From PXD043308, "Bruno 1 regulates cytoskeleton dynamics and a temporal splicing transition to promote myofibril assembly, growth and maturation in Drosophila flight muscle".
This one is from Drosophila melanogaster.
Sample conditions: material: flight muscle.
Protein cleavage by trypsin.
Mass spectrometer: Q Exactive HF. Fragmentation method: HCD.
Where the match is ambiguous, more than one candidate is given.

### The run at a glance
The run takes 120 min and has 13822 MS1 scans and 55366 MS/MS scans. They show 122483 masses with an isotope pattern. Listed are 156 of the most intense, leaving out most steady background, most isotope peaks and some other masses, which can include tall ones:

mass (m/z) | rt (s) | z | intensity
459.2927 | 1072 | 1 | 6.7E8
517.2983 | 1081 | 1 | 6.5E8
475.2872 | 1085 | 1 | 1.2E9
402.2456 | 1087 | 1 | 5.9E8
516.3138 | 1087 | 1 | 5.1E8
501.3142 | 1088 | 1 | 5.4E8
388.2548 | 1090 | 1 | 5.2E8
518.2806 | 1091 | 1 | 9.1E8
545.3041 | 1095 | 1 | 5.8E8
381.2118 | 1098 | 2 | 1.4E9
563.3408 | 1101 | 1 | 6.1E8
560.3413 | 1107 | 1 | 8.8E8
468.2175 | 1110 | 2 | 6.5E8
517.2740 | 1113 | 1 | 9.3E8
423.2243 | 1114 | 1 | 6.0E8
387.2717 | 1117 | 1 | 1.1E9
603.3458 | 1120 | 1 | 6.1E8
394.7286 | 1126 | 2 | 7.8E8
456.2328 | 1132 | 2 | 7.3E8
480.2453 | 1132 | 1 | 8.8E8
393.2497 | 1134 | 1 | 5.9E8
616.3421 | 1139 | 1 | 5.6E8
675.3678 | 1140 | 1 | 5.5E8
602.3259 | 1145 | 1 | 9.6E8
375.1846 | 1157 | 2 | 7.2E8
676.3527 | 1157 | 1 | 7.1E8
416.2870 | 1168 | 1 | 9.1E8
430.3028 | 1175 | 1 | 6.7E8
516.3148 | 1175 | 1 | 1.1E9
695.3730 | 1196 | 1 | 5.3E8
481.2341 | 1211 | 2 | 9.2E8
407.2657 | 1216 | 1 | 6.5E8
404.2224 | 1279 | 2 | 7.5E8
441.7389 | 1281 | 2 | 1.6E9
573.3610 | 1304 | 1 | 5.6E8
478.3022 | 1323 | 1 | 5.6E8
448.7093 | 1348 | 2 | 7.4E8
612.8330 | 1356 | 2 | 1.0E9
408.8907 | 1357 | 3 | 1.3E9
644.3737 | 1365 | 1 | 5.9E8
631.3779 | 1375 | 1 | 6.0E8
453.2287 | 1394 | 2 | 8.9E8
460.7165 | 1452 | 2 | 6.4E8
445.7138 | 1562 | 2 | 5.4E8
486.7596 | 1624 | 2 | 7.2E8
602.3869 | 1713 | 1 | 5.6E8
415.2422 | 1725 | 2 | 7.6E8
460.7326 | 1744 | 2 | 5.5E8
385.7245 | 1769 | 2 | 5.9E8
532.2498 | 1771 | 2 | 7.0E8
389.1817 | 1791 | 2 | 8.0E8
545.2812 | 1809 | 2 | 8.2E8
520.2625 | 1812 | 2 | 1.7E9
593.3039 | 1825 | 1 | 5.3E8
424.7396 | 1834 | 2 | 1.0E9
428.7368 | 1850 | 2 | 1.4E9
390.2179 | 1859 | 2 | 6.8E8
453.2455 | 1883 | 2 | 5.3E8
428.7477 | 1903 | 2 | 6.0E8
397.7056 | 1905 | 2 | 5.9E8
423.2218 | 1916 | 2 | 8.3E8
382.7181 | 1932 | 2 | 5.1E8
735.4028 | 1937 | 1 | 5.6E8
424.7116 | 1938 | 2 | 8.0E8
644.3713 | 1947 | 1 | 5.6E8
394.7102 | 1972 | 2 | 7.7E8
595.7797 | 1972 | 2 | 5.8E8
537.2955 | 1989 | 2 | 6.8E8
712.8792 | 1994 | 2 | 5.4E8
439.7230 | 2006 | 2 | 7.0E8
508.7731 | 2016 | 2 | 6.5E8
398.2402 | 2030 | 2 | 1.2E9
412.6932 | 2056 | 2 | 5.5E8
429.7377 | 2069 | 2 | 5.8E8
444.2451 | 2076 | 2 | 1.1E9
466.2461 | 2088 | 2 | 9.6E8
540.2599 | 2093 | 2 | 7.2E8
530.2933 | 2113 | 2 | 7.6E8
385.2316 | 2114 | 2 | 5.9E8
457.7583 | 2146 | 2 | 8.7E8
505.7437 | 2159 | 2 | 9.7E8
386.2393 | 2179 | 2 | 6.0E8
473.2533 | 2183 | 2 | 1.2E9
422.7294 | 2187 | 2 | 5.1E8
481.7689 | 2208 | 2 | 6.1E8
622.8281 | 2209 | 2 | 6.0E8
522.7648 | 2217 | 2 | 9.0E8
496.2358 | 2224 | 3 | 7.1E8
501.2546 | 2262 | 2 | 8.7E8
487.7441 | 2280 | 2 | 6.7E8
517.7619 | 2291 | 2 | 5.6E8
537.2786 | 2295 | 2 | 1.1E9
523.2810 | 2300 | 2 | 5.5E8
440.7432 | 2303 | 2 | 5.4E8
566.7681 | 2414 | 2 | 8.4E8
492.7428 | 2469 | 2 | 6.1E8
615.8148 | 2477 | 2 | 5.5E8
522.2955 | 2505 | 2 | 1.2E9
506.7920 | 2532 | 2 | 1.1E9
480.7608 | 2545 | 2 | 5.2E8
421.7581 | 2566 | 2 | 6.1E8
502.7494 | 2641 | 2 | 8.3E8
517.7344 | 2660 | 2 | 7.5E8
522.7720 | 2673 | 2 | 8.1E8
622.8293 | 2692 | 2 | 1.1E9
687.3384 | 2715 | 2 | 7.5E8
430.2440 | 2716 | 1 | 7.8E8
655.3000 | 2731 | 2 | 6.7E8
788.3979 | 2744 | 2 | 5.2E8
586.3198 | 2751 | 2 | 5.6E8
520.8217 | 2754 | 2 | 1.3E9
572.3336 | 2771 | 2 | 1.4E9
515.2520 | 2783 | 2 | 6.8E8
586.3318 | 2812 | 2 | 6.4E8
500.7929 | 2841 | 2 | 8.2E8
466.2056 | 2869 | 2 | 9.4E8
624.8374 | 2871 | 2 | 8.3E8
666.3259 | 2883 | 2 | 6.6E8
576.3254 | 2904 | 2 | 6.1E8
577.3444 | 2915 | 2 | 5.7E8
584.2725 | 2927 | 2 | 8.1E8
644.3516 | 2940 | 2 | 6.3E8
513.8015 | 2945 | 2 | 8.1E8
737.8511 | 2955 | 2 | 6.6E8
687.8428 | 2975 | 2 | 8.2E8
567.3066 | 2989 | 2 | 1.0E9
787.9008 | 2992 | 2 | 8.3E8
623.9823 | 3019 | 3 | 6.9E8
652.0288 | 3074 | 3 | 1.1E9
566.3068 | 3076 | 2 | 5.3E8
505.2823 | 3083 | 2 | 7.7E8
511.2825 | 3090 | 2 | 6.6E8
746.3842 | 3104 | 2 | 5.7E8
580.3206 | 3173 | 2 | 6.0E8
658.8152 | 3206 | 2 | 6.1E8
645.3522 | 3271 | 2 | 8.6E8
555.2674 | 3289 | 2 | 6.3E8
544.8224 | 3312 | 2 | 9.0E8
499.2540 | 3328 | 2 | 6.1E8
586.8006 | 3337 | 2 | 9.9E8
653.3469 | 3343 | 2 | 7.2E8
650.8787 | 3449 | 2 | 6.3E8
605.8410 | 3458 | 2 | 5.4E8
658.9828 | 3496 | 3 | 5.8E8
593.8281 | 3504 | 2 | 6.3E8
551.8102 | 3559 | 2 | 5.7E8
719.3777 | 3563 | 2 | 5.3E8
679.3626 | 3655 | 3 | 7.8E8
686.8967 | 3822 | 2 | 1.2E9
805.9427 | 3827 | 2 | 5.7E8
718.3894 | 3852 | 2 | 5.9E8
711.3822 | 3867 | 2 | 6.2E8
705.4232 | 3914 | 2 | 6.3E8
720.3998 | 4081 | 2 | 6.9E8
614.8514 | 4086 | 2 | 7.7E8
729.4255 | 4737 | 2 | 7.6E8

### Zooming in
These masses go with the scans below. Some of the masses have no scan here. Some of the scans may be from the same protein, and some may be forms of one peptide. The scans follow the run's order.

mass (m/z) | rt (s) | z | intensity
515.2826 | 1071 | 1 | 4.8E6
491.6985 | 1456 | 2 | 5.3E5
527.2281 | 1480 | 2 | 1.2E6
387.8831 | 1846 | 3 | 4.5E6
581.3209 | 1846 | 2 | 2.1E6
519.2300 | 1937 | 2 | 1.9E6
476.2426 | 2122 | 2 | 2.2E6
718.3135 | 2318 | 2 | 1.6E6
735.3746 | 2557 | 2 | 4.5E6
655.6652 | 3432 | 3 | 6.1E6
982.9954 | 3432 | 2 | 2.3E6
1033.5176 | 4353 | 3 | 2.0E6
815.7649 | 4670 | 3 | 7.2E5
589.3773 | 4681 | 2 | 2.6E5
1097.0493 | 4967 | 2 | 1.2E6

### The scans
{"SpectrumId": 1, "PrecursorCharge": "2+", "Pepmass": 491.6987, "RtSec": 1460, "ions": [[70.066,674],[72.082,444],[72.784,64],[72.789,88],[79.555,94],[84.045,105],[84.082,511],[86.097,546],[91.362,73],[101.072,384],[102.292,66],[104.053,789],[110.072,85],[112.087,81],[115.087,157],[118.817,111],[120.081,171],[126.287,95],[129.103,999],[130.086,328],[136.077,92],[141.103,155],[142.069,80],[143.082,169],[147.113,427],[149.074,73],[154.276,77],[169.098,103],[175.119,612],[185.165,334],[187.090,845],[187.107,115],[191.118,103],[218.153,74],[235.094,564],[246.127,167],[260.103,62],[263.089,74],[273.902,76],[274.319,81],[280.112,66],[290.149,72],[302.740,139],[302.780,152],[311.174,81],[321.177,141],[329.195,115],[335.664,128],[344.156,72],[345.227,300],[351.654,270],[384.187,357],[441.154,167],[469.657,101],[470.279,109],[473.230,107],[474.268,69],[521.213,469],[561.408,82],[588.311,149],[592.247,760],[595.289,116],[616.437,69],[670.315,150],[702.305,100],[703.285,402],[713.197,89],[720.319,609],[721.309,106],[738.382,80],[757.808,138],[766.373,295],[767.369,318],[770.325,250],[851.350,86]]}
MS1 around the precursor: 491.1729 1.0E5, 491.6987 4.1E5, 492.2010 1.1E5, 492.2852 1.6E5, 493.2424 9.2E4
Annotation:
175.119	y1
290.149	y2
521.213	y4
592.247	y5
720.319	y6
851.350	y7
263.089	b2
702.305	y6-H2O
703.285	y6-NH3
351.654	y6-H2O++
235.094	a2
84.045	Q-NH3 immonium
101.072	Q immonium
104.053	M immonium
112.087	R-NH3 immonium
Match: MMQAAC(cam)DR (confident, 99%)
Source protein: carnitine O-palmitoyltransferase (whd, Q9V3K9)

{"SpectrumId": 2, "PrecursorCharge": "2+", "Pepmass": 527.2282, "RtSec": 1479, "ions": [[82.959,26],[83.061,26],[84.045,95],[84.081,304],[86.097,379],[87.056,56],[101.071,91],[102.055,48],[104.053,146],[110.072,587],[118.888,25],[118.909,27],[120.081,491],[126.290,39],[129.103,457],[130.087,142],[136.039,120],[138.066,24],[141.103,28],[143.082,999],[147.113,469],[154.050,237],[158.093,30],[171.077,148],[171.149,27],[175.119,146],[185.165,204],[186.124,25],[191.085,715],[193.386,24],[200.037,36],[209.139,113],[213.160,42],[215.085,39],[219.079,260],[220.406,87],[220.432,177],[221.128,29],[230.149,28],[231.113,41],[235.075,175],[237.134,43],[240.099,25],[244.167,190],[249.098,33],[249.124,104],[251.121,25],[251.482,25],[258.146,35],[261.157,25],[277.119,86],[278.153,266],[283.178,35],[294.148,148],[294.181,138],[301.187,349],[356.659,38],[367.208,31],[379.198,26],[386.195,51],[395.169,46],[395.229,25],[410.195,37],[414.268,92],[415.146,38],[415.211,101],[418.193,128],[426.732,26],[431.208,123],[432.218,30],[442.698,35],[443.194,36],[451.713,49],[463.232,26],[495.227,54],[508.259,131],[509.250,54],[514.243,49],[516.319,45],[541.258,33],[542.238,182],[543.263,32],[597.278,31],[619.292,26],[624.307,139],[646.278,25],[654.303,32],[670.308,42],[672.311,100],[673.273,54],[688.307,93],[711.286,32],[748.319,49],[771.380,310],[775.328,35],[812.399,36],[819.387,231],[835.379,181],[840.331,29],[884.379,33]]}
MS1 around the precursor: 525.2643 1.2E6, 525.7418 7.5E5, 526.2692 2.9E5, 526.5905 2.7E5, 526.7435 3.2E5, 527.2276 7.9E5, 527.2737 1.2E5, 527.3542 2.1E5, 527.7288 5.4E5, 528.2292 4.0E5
Annotation:
147.113	y1
294.148	y2
431.208	y3
688.307	y5
835.379	y6
418.193	y6++
219.079	b2
129.103	y1-H2O
130.087	y1-NH3
230.149	y2-CH4SO
277.119	y2-NH3
367.208	y3-CH4SO
541.258	y4-H2O
542.238	y4-NH3
624.307	y5-CH4SO
771.380	y6-CH4SO
386.195	y6-CH4SO++
191.085	a2
495.227	precursor-CH4SO++
395.169	internal EQH
84.045	E-H2O immonium
84.081	K-NH3 immonium
101.071	Q immonium
102.055	E immonium
104.053	M immonium
110.072	H immonium
120.081	F immonium
Match: SMFEQHM(ox)K (confident, 99%)
Source protein: carnitine O-palmitoyltransferase (whd, Q9V3K9)

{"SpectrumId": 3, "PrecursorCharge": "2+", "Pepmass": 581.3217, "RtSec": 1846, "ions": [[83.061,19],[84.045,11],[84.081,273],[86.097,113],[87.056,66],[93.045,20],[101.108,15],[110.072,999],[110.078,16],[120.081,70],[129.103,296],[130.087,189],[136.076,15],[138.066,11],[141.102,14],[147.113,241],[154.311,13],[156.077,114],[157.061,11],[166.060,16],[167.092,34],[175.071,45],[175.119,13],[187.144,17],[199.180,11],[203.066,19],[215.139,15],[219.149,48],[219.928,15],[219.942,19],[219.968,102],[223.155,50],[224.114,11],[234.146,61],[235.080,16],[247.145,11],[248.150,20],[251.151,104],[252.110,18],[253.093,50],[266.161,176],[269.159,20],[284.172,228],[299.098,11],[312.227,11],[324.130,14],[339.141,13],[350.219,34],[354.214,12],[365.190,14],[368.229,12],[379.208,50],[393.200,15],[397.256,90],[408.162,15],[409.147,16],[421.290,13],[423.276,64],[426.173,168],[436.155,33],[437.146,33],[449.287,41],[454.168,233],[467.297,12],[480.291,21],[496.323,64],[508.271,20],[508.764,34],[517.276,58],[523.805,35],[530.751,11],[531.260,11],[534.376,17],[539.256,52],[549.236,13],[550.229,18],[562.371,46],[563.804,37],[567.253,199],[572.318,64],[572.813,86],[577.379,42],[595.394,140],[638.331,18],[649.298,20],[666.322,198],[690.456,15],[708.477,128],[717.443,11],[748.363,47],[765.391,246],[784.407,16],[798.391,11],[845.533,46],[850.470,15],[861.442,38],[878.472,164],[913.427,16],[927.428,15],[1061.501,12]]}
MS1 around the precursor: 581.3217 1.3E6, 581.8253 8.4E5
Annotation:
147.113	y1
284.172	y2
397.256	y3
496.323	y4
595.394	y5
708.477	y6
845.533	y7
423.276	y7++
480.291	y8++
523.805	y9++
203.066	b2
454.168	b4
567.253	b5
666.322	b6
765.391	b7
878.472	b8
508.271	b9++
129.103	y1-H2O
130.087	y1-NH3
266.161	y2-H2O
299.098	b3-H2O
436.155	b4-H2O
437.146	b4-NH3
549.236	b5-H2O
550.229	b5-NH3
649.298	b6-NH3
748.363	b7-NH3
861.442	b8-NH3
175.071	a2
426.173	a4
539.256	a5
572.318	precursor-H2O++
572.813	precursor-NH3++
223.155	internal HI-CO
224.114	internal NH-CO
251.151	internal HI
252.110	internal NH
312.227	internal IVV
339.141	internal SNH
350.219	internal HIV
365.190	internal NHI
449.287	internal HIVV
84.081	K-NH3 immonium
86.097	L/I immonium
87.056	N immonium
101.108	K immonium
110.072	H immonium
Match: DSNHIVVLHK (confident, 99%)
Source protein: carnitine O-palmitoyltransferase (whd, Q9V3K9)

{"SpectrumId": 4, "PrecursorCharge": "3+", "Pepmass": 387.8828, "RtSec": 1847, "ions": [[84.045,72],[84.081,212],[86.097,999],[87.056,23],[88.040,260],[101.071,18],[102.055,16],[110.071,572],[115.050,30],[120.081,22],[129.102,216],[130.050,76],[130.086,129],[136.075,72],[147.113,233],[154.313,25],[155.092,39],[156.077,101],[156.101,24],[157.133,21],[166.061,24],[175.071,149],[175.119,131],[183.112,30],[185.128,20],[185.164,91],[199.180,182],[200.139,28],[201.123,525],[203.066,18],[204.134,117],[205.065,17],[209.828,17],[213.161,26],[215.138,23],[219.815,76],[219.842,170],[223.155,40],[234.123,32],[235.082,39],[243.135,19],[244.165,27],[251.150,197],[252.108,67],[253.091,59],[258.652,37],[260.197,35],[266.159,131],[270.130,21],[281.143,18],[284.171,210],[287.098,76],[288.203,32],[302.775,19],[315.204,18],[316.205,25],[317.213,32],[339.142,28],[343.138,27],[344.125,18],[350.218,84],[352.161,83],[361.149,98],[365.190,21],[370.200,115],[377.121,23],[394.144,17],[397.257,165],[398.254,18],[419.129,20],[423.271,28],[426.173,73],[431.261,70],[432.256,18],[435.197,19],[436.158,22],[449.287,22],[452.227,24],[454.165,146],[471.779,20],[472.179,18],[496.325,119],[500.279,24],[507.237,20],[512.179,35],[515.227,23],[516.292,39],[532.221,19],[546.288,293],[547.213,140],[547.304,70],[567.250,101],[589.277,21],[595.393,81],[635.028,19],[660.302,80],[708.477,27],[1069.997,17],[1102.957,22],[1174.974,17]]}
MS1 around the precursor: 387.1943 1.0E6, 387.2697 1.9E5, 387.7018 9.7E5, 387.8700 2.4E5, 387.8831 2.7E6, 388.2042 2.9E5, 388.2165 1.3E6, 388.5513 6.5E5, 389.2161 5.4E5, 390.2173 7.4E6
The same neutral mass as scan 3, at another charge and at about the same time. Shared peaks include that scan's b5, y1, y2, y3, y4, y5, y6 and y7++.
Annotation:
147.113	y1
284.171	y2
397.257	y3
496.325	y4
595.393	y5
708.477	y6
423.271	y7++
203.066	b2
454.165	b4
567.250	b5
129.102	y1-H2O
130.086	y1-NH3
266.159	y2-H2O
471.779	y8-NH3++
436.158	b4-H2O
88.040	a1
175.071	a2
426.173	a4
339.142	internal SNH
350.218	internal HIV
365.190	internal NHI
449.287	internal HIVV
452.227	internal SNHI
84.081	K-NH3 immonium
86.097	L/I immonium
87.056	N immonium
110.071	H immonium
Match: DSNHIVVLHK (confident, 99%)
Source protein: carnitine O-palmitoyltransferase (whd, Q9V3K9)

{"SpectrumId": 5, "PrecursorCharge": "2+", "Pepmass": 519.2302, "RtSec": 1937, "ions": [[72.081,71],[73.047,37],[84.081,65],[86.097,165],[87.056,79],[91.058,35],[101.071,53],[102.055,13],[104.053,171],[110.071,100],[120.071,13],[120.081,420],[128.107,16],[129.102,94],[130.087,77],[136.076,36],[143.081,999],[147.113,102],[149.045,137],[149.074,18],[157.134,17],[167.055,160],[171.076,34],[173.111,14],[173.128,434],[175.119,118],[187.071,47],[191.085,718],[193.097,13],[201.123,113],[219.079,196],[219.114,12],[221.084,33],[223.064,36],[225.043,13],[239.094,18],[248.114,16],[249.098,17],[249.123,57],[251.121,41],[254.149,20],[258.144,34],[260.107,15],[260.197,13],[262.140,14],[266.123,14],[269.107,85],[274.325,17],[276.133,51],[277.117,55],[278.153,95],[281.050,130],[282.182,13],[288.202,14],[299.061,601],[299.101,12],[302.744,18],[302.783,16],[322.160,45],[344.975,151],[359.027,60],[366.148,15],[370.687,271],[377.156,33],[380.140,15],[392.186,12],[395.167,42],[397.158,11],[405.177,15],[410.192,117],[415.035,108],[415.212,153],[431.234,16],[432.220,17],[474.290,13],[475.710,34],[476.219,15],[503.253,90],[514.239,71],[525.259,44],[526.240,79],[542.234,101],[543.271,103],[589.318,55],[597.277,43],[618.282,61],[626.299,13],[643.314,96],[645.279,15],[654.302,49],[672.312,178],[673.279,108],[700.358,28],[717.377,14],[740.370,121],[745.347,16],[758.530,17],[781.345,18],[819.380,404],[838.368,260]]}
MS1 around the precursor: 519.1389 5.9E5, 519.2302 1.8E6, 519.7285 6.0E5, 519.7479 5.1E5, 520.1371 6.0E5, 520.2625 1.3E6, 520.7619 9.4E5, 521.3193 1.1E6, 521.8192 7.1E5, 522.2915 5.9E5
Relative to scan 2, this peptide measures about 16.00 Da lighter. Shared peaks include scan 2's b2 and y1. Shifted by that mass, divided by the ion's charge: scan 2's y2 to 278.153, y3 to 415.212, y5 to 672.312, y6 to 819.380, y6++ to 410.192.
Annotation:
147.113	y1
278.153	y2
415.212	y3
543.271	y4
672.312	y5
819.380	y6
410.192	y6++
475.710	y7++
219.079	b2
366.148	b3
129.102	y1-H2O
130.087	y1-NH3
525.259	y4-H2O
526.240	y4-NH3
654.302	y5-H2O
191.085	a2
377.156	internal EQH-H2O
395.167	internal EQH
405.177	internal FEQ
542.234	internal FEQH
84.081	K-NH3 immonium
101.071	Q immonium
102.055	E immonium
104.053	M immonium
110.071	H immonium
120.081	F immonium
Match: SMFEQHMK (confident, 99%)
Source protein: carnitine O-palmitoyltransferase (whd, Q9V3K9)

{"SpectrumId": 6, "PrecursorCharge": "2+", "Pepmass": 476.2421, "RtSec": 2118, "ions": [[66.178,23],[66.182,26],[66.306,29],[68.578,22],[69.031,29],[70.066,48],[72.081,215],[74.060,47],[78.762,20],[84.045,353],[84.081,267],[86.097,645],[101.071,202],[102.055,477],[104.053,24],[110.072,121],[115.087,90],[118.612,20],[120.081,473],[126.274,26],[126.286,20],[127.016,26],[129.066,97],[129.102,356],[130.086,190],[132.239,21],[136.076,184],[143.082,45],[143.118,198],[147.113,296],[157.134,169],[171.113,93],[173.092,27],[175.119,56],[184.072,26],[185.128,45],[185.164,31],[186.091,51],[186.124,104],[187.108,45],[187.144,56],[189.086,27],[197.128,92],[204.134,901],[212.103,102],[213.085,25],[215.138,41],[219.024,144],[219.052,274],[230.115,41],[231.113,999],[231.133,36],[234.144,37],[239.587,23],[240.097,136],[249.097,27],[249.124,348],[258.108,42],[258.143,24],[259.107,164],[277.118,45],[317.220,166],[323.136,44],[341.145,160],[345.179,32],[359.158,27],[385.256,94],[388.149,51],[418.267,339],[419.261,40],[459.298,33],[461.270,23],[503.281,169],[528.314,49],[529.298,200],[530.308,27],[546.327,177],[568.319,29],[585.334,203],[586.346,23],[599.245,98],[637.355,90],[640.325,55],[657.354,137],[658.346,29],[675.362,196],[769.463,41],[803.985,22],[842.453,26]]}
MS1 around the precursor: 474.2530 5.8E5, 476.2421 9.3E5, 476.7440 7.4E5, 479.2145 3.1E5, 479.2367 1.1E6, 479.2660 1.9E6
Annotation:
147.113	y1
204.134	y2
317.220	y3
418.267	y4
546.327	y5
675.362	y6
277.118	b2
129.102	y1-H2O
130.086	y1-NH3
186.124	y2-H2O
187.108	y2-NH3
528.314	y5-H2O
529.298	y5-NH3
657.354	y6-H2O
658.346	y6-NH3
259.107	b2-H2O
388.149	b3-H2O
102.055	a1
249.124	a2
143.118	internal IG-CO
171.113	internal IG
187.144	internal TI-CO
197.128	internal TI-H2O
212.103	internal QT-H2O
215.138	internal TI
230.115	internal QT
240.097	internal EQ-H2O
258.108	internal EQ
341.145	internal EQT-H2O
359.158	internal EQT
74.060	T immonium
84.045	E-H2O immonium
84.081	K-NH3 immonium
86.097	L/I immonium
101.071	Q immonium
120.081	F immonium
Match: EFEQTIGK (confident, 99%)
Source protein: carnitine O-palmitoyltransferase (whd, Q9V3K9)

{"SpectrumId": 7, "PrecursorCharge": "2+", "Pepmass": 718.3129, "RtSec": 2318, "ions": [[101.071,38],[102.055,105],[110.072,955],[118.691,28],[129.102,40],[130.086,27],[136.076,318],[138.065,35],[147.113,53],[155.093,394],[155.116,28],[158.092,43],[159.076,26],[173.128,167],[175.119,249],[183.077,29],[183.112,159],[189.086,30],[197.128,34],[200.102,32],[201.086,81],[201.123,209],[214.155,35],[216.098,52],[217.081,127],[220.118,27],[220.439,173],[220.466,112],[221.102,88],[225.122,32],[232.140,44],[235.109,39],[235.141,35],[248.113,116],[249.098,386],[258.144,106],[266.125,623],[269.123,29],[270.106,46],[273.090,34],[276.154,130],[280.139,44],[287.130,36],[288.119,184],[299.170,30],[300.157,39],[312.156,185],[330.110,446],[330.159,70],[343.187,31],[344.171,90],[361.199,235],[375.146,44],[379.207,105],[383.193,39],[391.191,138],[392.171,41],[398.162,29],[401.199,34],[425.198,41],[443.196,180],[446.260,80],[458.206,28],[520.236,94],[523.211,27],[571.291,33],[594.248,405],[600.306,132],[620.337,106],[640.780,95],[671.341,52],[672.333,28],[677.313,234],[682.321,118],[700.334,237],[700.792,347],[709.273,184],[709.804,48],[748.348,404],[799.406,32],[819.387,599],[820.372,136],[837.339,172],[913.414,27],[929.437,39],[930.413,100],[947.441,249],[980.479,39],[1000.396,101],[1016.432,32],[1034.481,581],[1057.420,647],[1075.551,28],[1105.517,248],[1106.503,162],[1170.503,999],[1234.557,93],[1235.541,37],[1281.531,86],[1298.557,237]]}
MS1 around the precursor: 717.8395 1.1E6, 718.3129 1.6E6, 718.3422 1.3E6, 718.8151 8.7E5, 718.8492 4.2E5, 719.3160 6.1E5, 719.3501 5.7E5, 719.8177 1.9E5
Annotation:
175.119	y1
232.140	y2
392.171	y3
523.211	y4
594.248	y5
709.273	y6
837.339	y7
1000.396	y8
1057.420	y9
1170.503	y10
1298.557	y11
266.125	b2
379.207	b3
913.414	b8
158.092	y1-NH3
375.146	y3-NH3
1281.531	y11-NH3
640.780	y11-H2O++
248.113	b2-H2O
249.098	b2-NH3
361.199	b3-H2O
709.804	precursor-NH3++
299.170	internal QLG
101.071	Q immonium
110.072	H immonium
136.076	Y immonium
Match: HQLGYQDAMC(cam)GR (confident, 99%)
Source protein: carnitine O-palmitoyltransferase (whd, Q9V3K9)

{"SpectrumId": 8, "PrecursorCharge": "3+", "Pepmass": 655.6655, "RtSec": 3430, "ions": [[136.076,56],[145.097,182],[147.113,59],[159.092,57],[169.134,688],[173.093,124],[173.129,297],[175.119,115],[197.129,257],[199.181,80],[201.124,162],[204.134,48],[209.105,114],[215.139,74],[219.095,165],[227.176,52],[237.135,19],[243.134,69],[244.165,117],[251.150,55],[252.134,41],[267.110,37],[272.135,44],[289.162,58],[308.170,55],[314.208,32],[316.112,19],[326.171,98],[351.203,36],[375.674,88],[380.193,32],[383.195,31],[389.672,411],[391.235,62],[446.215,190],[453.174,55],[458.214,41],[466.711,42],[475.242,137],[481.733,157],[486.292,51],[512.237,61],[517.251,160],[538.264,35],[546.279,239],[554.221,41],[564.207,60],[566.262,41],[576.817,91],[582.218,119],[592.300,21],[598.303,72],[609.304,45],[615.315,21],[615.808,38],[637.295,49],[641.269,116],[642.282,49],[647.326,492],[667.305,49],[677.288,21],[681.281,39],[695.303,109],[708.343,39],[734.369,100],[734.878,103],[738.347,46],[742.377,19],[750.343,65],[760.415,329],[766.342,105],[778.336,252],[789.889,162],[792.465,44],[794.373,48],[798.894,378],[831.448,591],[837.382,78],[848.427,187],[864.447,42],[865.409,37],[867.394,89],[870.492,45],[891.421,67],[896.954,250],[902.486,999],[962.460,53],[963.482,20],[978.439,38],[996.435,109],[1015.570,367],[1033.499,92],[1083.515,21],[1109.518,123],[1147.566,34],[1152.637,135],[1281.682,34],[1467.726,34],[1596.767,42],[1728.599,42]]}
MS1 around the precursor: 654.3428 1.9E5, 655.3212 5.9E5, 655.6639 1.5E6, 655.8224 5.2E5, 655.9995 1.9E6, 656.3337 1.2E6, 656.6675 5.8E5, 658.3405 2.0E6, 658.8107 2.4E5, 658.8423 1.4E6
Annotation:
175.119	y1
289.162	y2
475.242	y3
546.279	y4
647.326	y5
760.415	y6
831.448	y7
902.486	y8
1015.570	y9
1152.637	y10
576.817	y10++
1281.682	y11
1467.726	y13
734.369	y13++
1596.767	y14
798.894	y14++
848.427	y15++
896.954	y16++
598.303	y16+++
173.093	b2
272.135	y2-NH3
458.214	y3-NH3
789.889	y14-H2O++
252.134	b3-H2O
351.203	b4-H2O
466.711	b9-H2O++
145.097	a2
169.134	internal PV-CO
197.129	internal PV
215.139	internal LT
251.150	internal HL
267.110	internal EH
316.112	internal EGE
326.171	internal PVE
380.193	internal EHL
383.195	internal PVEG
453.174	internal GEEH
512.237	internal PVEGE
159.092	W immonium
Match: ATPVEGEEHLAALTAWNR (confident, 99%)
Source protein: carnitine O-palmitoyltransferase (whd, Q9V3K9)

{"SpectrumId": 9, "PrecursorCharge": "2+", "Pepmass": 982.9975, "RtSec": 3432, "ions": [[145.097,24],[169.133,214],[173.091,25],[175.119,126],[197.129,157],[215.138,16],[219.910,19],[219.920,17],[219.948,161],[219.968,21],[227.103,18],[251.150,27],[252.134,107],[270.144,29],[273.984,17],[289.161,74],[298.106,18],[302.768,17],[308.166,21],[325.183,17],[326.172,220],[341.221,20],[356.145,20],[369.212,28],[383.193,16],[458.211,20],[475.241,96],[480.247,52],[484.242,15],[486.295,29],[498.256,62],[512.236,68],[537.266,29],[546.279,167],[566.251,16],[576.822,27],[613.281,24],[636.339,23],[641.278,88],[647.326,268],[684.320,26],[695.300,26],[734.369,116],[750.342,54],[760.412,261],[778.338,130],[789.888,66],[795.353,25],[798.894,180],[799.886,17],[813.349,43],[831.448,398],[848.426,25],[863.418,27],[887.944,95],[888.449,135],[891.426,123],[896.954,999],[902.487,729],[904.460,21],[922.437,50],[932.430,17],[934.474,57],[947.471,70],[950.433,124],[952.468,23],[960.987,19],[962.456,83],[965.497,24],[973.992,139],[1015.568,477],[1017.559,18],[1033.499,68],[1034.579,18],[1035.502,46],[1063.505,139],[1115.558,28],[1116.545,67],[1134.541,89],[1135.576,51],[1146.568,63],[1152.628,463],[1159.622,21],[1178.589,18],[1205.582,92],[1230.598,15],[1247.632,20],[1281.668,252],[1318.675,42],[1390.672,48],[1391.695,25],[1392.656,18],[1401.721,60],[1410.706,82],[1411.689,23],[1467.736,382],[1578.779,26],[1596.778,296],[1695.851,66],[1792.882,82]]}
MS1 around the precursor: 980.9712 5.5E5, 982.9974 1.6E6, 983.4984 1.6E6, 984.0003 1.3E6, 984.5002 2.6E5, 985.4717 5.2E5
Same neutral mass as scan 8, in a different charge state and at about the same time. Shared peaks include scan 8's y10++, y11, y13, y13++, y14, y14++, y15++ and y16++.
Annotation:
175.119	y1
289.161	y2
475.241	y3
546.279	y4
647.326	y5
760.412	y6
831.448	y7
902.487	y8
1015.568	y9
1152.628	y10
576.822	y10++
1281.668	y11
1410.706	y12
1467.736	y13
734.369	y13++
1596.778	y14
798.894	y14++
1695.851	y15
848.426	y15++
1792.882	y16
896.954	y16++
947.471	y17++
173.091	b2
270.144	b3
369.212	b4
498.256	b5
684.320	b7
950.433	b9
1063.505	b10
1134.541	b11
1205.582	b12
1318.675	b13
458.211	y3-NH3
1578.779	y14-H2O
789.888	y14-H2O++
887.944	y16-H2O++
888.449	y16-NH3++
252.134	b3-H2O
480.247	b5-H2O
537.266	b6-H2O
795.353	b8-H2O
1116.545	b11-H2O
145.097	a2
341.221	a4
973.992	precursor-H2O++
169.133	internal PV-CO
197.129	internal PV
215.138	internal LT
251.150	internal HL
326.172	internal PVE
383.193	internal PVEG
512.236	internal PVEGE
641.278	internal PVEGEE
Match: ATPVEGEEHLAALTAWNR (confident, 99%)
Source protein: carnitine O-palmitoyltransferase (whd, Q9V3K9)

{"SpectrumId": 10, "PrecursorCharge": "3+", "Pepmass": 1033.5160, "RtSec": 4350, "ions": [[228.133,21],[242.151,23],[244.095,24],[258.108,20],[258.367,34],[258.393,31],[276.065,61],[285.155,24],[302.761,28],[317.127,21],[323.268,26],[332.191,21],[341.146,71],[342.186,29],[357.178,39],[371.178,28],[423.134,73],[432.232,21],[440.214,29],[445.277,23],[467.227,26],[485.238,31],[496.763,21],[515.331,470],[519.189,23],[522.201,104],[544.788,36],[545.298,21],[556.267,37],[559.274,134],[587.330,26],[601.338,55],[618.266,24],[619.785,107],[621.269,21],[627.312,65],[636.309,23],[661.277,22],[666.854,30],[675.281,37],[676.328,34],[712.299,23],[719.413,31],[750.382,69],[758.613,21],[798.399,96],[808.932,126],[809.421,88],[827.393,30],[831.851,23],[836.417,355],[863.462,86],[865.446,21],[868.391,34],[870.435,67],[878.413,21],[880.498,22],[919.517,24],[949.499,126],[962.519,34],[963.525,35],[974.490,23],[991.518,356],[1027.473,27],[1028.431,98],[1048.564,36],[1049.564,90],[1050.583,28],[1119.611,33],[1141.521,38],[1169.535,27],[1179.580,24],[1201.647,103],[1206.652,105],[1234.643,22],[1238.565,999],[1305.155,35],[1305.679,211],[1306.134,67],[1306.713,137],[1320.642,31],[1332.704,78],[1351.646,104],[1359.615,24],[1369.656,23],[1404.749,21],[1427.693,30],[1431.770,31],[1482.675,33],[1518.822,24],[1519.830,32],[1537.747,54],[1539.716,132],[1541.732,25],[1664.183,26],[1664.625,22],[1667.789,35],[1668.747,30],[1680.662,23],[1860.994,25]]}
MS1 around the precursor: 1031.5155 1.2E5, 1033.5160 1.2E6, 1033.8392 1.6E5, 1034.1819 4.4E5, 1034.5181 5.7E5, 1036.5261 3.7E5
Annotation:
467.227	y3
868.391	y6
1028.431	y7
1141.521	y8
1238.565	y9
619.785	y9++
1351.646	y10
676.328	y10++
1482.675	y11
1539.716	y12
1667.789	y13
750.382	b6
863.462	b7
432.232	b7++
991.518	b8
544.788	b9++
1201.647	b10
601.338	b10++
1332.704	b11
666.854	b11++
1431.770	b12
808.932	b14++
1860.994	b16
1427.693	y23-H2O++
974.490	b8-NH3
865.446	b15-H2O++
963.525	a8
228.133	internal VQ
242.151	internal LQ
258.108	internal QE
285.155	internal VQG
317.127	internal QGM
342.186	internal PIM
371.178	internal PLC(cam)
Match: LIEHQELQPIMVQGMIPLC(cam)SWQYER (confident, 99%)
Source protein: carnitine O-palmitoyltransferase (whd, Q9V3K9)

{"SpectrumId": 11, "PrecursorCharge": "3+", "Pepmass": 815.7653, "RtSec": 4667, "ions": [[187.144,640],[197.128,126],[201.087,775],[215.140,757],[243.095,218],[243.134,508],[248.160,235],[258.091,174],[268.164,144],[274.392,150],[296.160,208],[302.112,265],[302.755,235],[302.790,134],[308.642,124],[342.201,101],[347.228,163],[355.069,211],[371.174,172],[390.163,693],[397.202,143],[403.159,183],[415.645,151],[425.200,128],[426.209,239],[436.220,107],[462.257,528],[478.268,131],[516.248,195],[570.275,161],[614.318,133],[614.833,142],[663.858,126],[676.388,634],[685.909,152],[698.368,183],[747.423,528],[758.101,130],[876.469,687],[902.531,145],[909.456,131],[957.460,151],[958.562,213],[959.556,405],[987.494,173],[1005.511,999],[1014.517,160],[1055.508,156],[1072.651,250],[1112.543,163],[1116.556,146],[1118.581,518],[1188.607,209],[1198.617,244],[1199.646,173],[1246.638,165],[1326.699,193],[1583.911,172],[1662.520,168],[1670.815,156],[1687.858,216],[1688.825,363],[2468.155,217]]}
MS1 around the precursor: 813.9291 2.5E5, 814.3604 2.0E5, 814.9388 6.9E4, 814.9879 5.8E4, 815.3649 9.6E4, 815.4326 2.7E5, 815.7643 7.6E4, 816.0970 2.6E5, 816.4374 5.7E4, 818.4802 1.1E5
Annotation:
248.160	y2
347.228	y3
462.257	y4
676.388	y6
747.423	y7
876.469	y8
1005.511	y9
1118.581	y10
1246.638	y11
1687.858	y15
215.140	b2
516.248	b4
1014.517	b8
1198.617	b10
1326.699	b11
663.858	b11++
987.494	y9-H2O
614.833	y11-H2O++
1670.815	y15-NH3
197.128	b2-H2O
187.144	a2
201.087	internal EA
243.134	internal IE
258.091	internal PC(cam)
302.112	internal WD
371.174	internal PC(cam)L
403.159	internal TWD
570.275	internal PC(cam)LAQ
Match: LTWDLKPC(cam)LAQIEEATIDVTK selected as M+1 (confident, 99%)
Source protein: carnitine O-palmitoyltransferase (whd, Q9V3K9)

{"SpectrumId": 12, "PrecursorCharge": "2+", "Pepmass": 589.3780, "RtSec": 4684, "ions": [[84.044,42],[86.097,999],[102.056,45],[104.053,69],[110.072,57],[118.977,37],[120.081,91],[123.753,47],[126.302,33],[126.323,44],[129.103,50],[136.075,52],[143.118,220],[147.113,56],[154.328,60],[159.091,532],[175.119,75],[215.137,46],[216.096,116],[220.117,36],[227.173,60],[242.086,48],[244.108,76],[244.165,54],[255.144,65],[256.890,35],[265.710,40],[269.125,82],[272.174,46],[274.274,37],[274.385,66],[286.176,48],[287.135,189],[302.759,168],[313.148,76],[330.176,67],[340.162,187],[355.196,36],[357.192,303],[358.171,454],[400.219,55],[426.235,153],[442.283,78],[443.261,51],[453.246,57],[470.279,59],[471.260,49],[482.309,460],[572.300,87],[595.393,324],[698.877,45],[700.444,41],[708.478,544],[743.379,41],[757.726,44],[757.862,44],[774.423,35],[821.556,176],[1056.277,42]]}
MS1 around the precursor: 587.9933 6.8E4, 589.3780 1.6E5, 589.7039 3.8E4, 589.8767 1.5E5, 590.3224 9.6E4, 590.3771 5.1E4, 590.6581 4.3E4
Annotation:
175.119	y1
272.174	y2
482.309	y4
595.393	y5
708.478	y6
821.556	y7
357.192	b3
470.279	b4
255.144	y2-NH3
143.118	a2
442.283	a4
227.173	internal LL
244.108	internal GW
86.097	L/I immonium
159.091	W immonium
Match: LGWLLLPLPR (confident, 99%)
Source protein: FI20123p1 (RFeSP-RA, H9XQA8)

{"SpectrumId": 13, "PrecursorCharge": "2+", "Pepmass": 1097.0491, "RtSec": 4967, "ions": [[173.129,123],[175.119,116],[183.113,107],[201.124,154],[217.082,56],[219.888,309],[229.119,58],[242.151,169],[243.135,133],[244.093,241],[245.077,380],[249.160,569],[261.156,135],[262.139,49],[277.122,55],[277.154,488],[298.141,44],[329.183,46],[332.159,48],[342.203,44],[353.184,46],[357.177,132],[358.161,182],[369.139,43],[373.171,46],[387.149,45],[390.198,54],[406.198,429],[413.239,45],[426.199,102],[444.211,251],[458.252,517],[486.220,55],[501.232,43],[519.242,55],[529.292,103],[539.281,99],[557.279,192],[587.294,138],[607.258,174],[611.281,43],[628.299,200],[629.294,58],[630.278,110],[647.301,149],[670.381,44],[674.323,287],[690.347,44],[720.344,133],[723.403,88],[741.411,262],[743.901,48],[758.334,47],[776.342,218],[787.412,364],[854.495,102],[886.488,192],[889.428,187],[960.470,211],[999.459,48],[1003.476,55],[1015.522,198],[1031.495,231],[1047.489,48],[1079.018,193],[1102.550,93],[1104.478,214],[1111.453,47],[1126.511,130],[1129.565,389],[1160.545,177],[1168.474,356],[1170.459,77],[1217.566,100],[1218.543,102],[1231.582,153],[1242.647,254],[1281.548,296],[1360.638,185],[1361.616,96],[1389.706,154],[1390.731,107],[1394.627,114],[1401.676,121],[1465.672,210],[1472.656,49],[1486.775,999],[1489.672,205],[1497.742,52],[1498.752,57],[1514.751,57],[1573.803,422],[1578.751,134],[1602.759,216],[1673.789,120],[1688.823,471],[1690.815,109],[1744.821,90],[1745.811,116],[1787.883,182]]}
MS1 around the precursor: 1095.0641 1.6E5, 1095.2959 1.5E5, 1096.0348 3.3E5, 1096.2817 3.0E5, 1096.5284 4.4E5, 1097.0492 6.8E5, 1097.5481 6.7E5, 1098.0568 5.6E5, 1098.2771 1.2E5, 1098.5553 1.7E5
Annotation:
175.119	y1
458.252	y3
587.294	y4
674.323	y5
787.412	y6
886.488	y7
1015.522	y8
1129.565	y9
1242.647	y10
1389.706	y11
1486.775	y12
1573.803	y13
1688.823	y14
1787.883	y15
277.154	b2
406.198	b3
249.160	a2
332.159	internal SPF
342.203	internal LEV
357.177	internal LNE
Match: YLEVDSPFLNEVLSEPWR (confident, 99%)
Source protein: carnitine O-palmitoyltransferase (whd, Q9V3K9)

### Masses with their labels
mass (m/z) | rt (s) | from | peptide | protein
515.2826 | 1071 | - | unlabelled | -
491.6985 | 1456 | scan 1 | MMQAAC(cam)DR | whd
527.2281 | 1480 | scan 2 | SMFEQHM(ox)K | whd
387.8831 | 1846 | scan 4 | DSNHIVVLHK | whd
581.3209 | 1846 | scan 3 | DSNHIVVLHK | whd
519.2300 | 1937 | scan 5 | SMFEQHMK | whd
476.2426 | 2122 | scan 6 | EFEQTIGK | whd
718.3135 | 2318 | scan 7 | HQLGYQDAMC(cam)GR | whd
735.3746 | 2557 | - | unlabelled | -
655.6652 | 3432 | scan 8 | ATPVEGEEHLAALTAWNR | whd
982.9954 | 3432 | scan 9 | ATPVEGEEHLAALTAWNR | whd
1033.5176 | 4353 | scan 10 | LIEHQELQPIMVQGMIPLC(cam)SWQYER | whd
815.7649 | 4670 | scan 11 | LTWDLKPC(cam)LAQIEEATIDVTK selected as M+1 | whd
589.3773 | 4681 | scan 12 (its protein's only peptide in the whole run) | LGWLLLPLPR | RFeSP-RA (rests on one peptide)
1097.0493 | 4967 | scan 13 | YLEVDSPFLNEVLSEPWR | whd

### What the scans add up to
- Scans 1, 2, 3, 4, 5, 6, 7, 8, 9, 10, 11 and 13: 9 peptides of carnitine O-palmitoyltransferase (whd, Q9V3K9). These scans cover residues 208-215, 285-309, 329-338, 370-387, 516-536, 629-648, 663-680 and 760-767 of its 782 residues.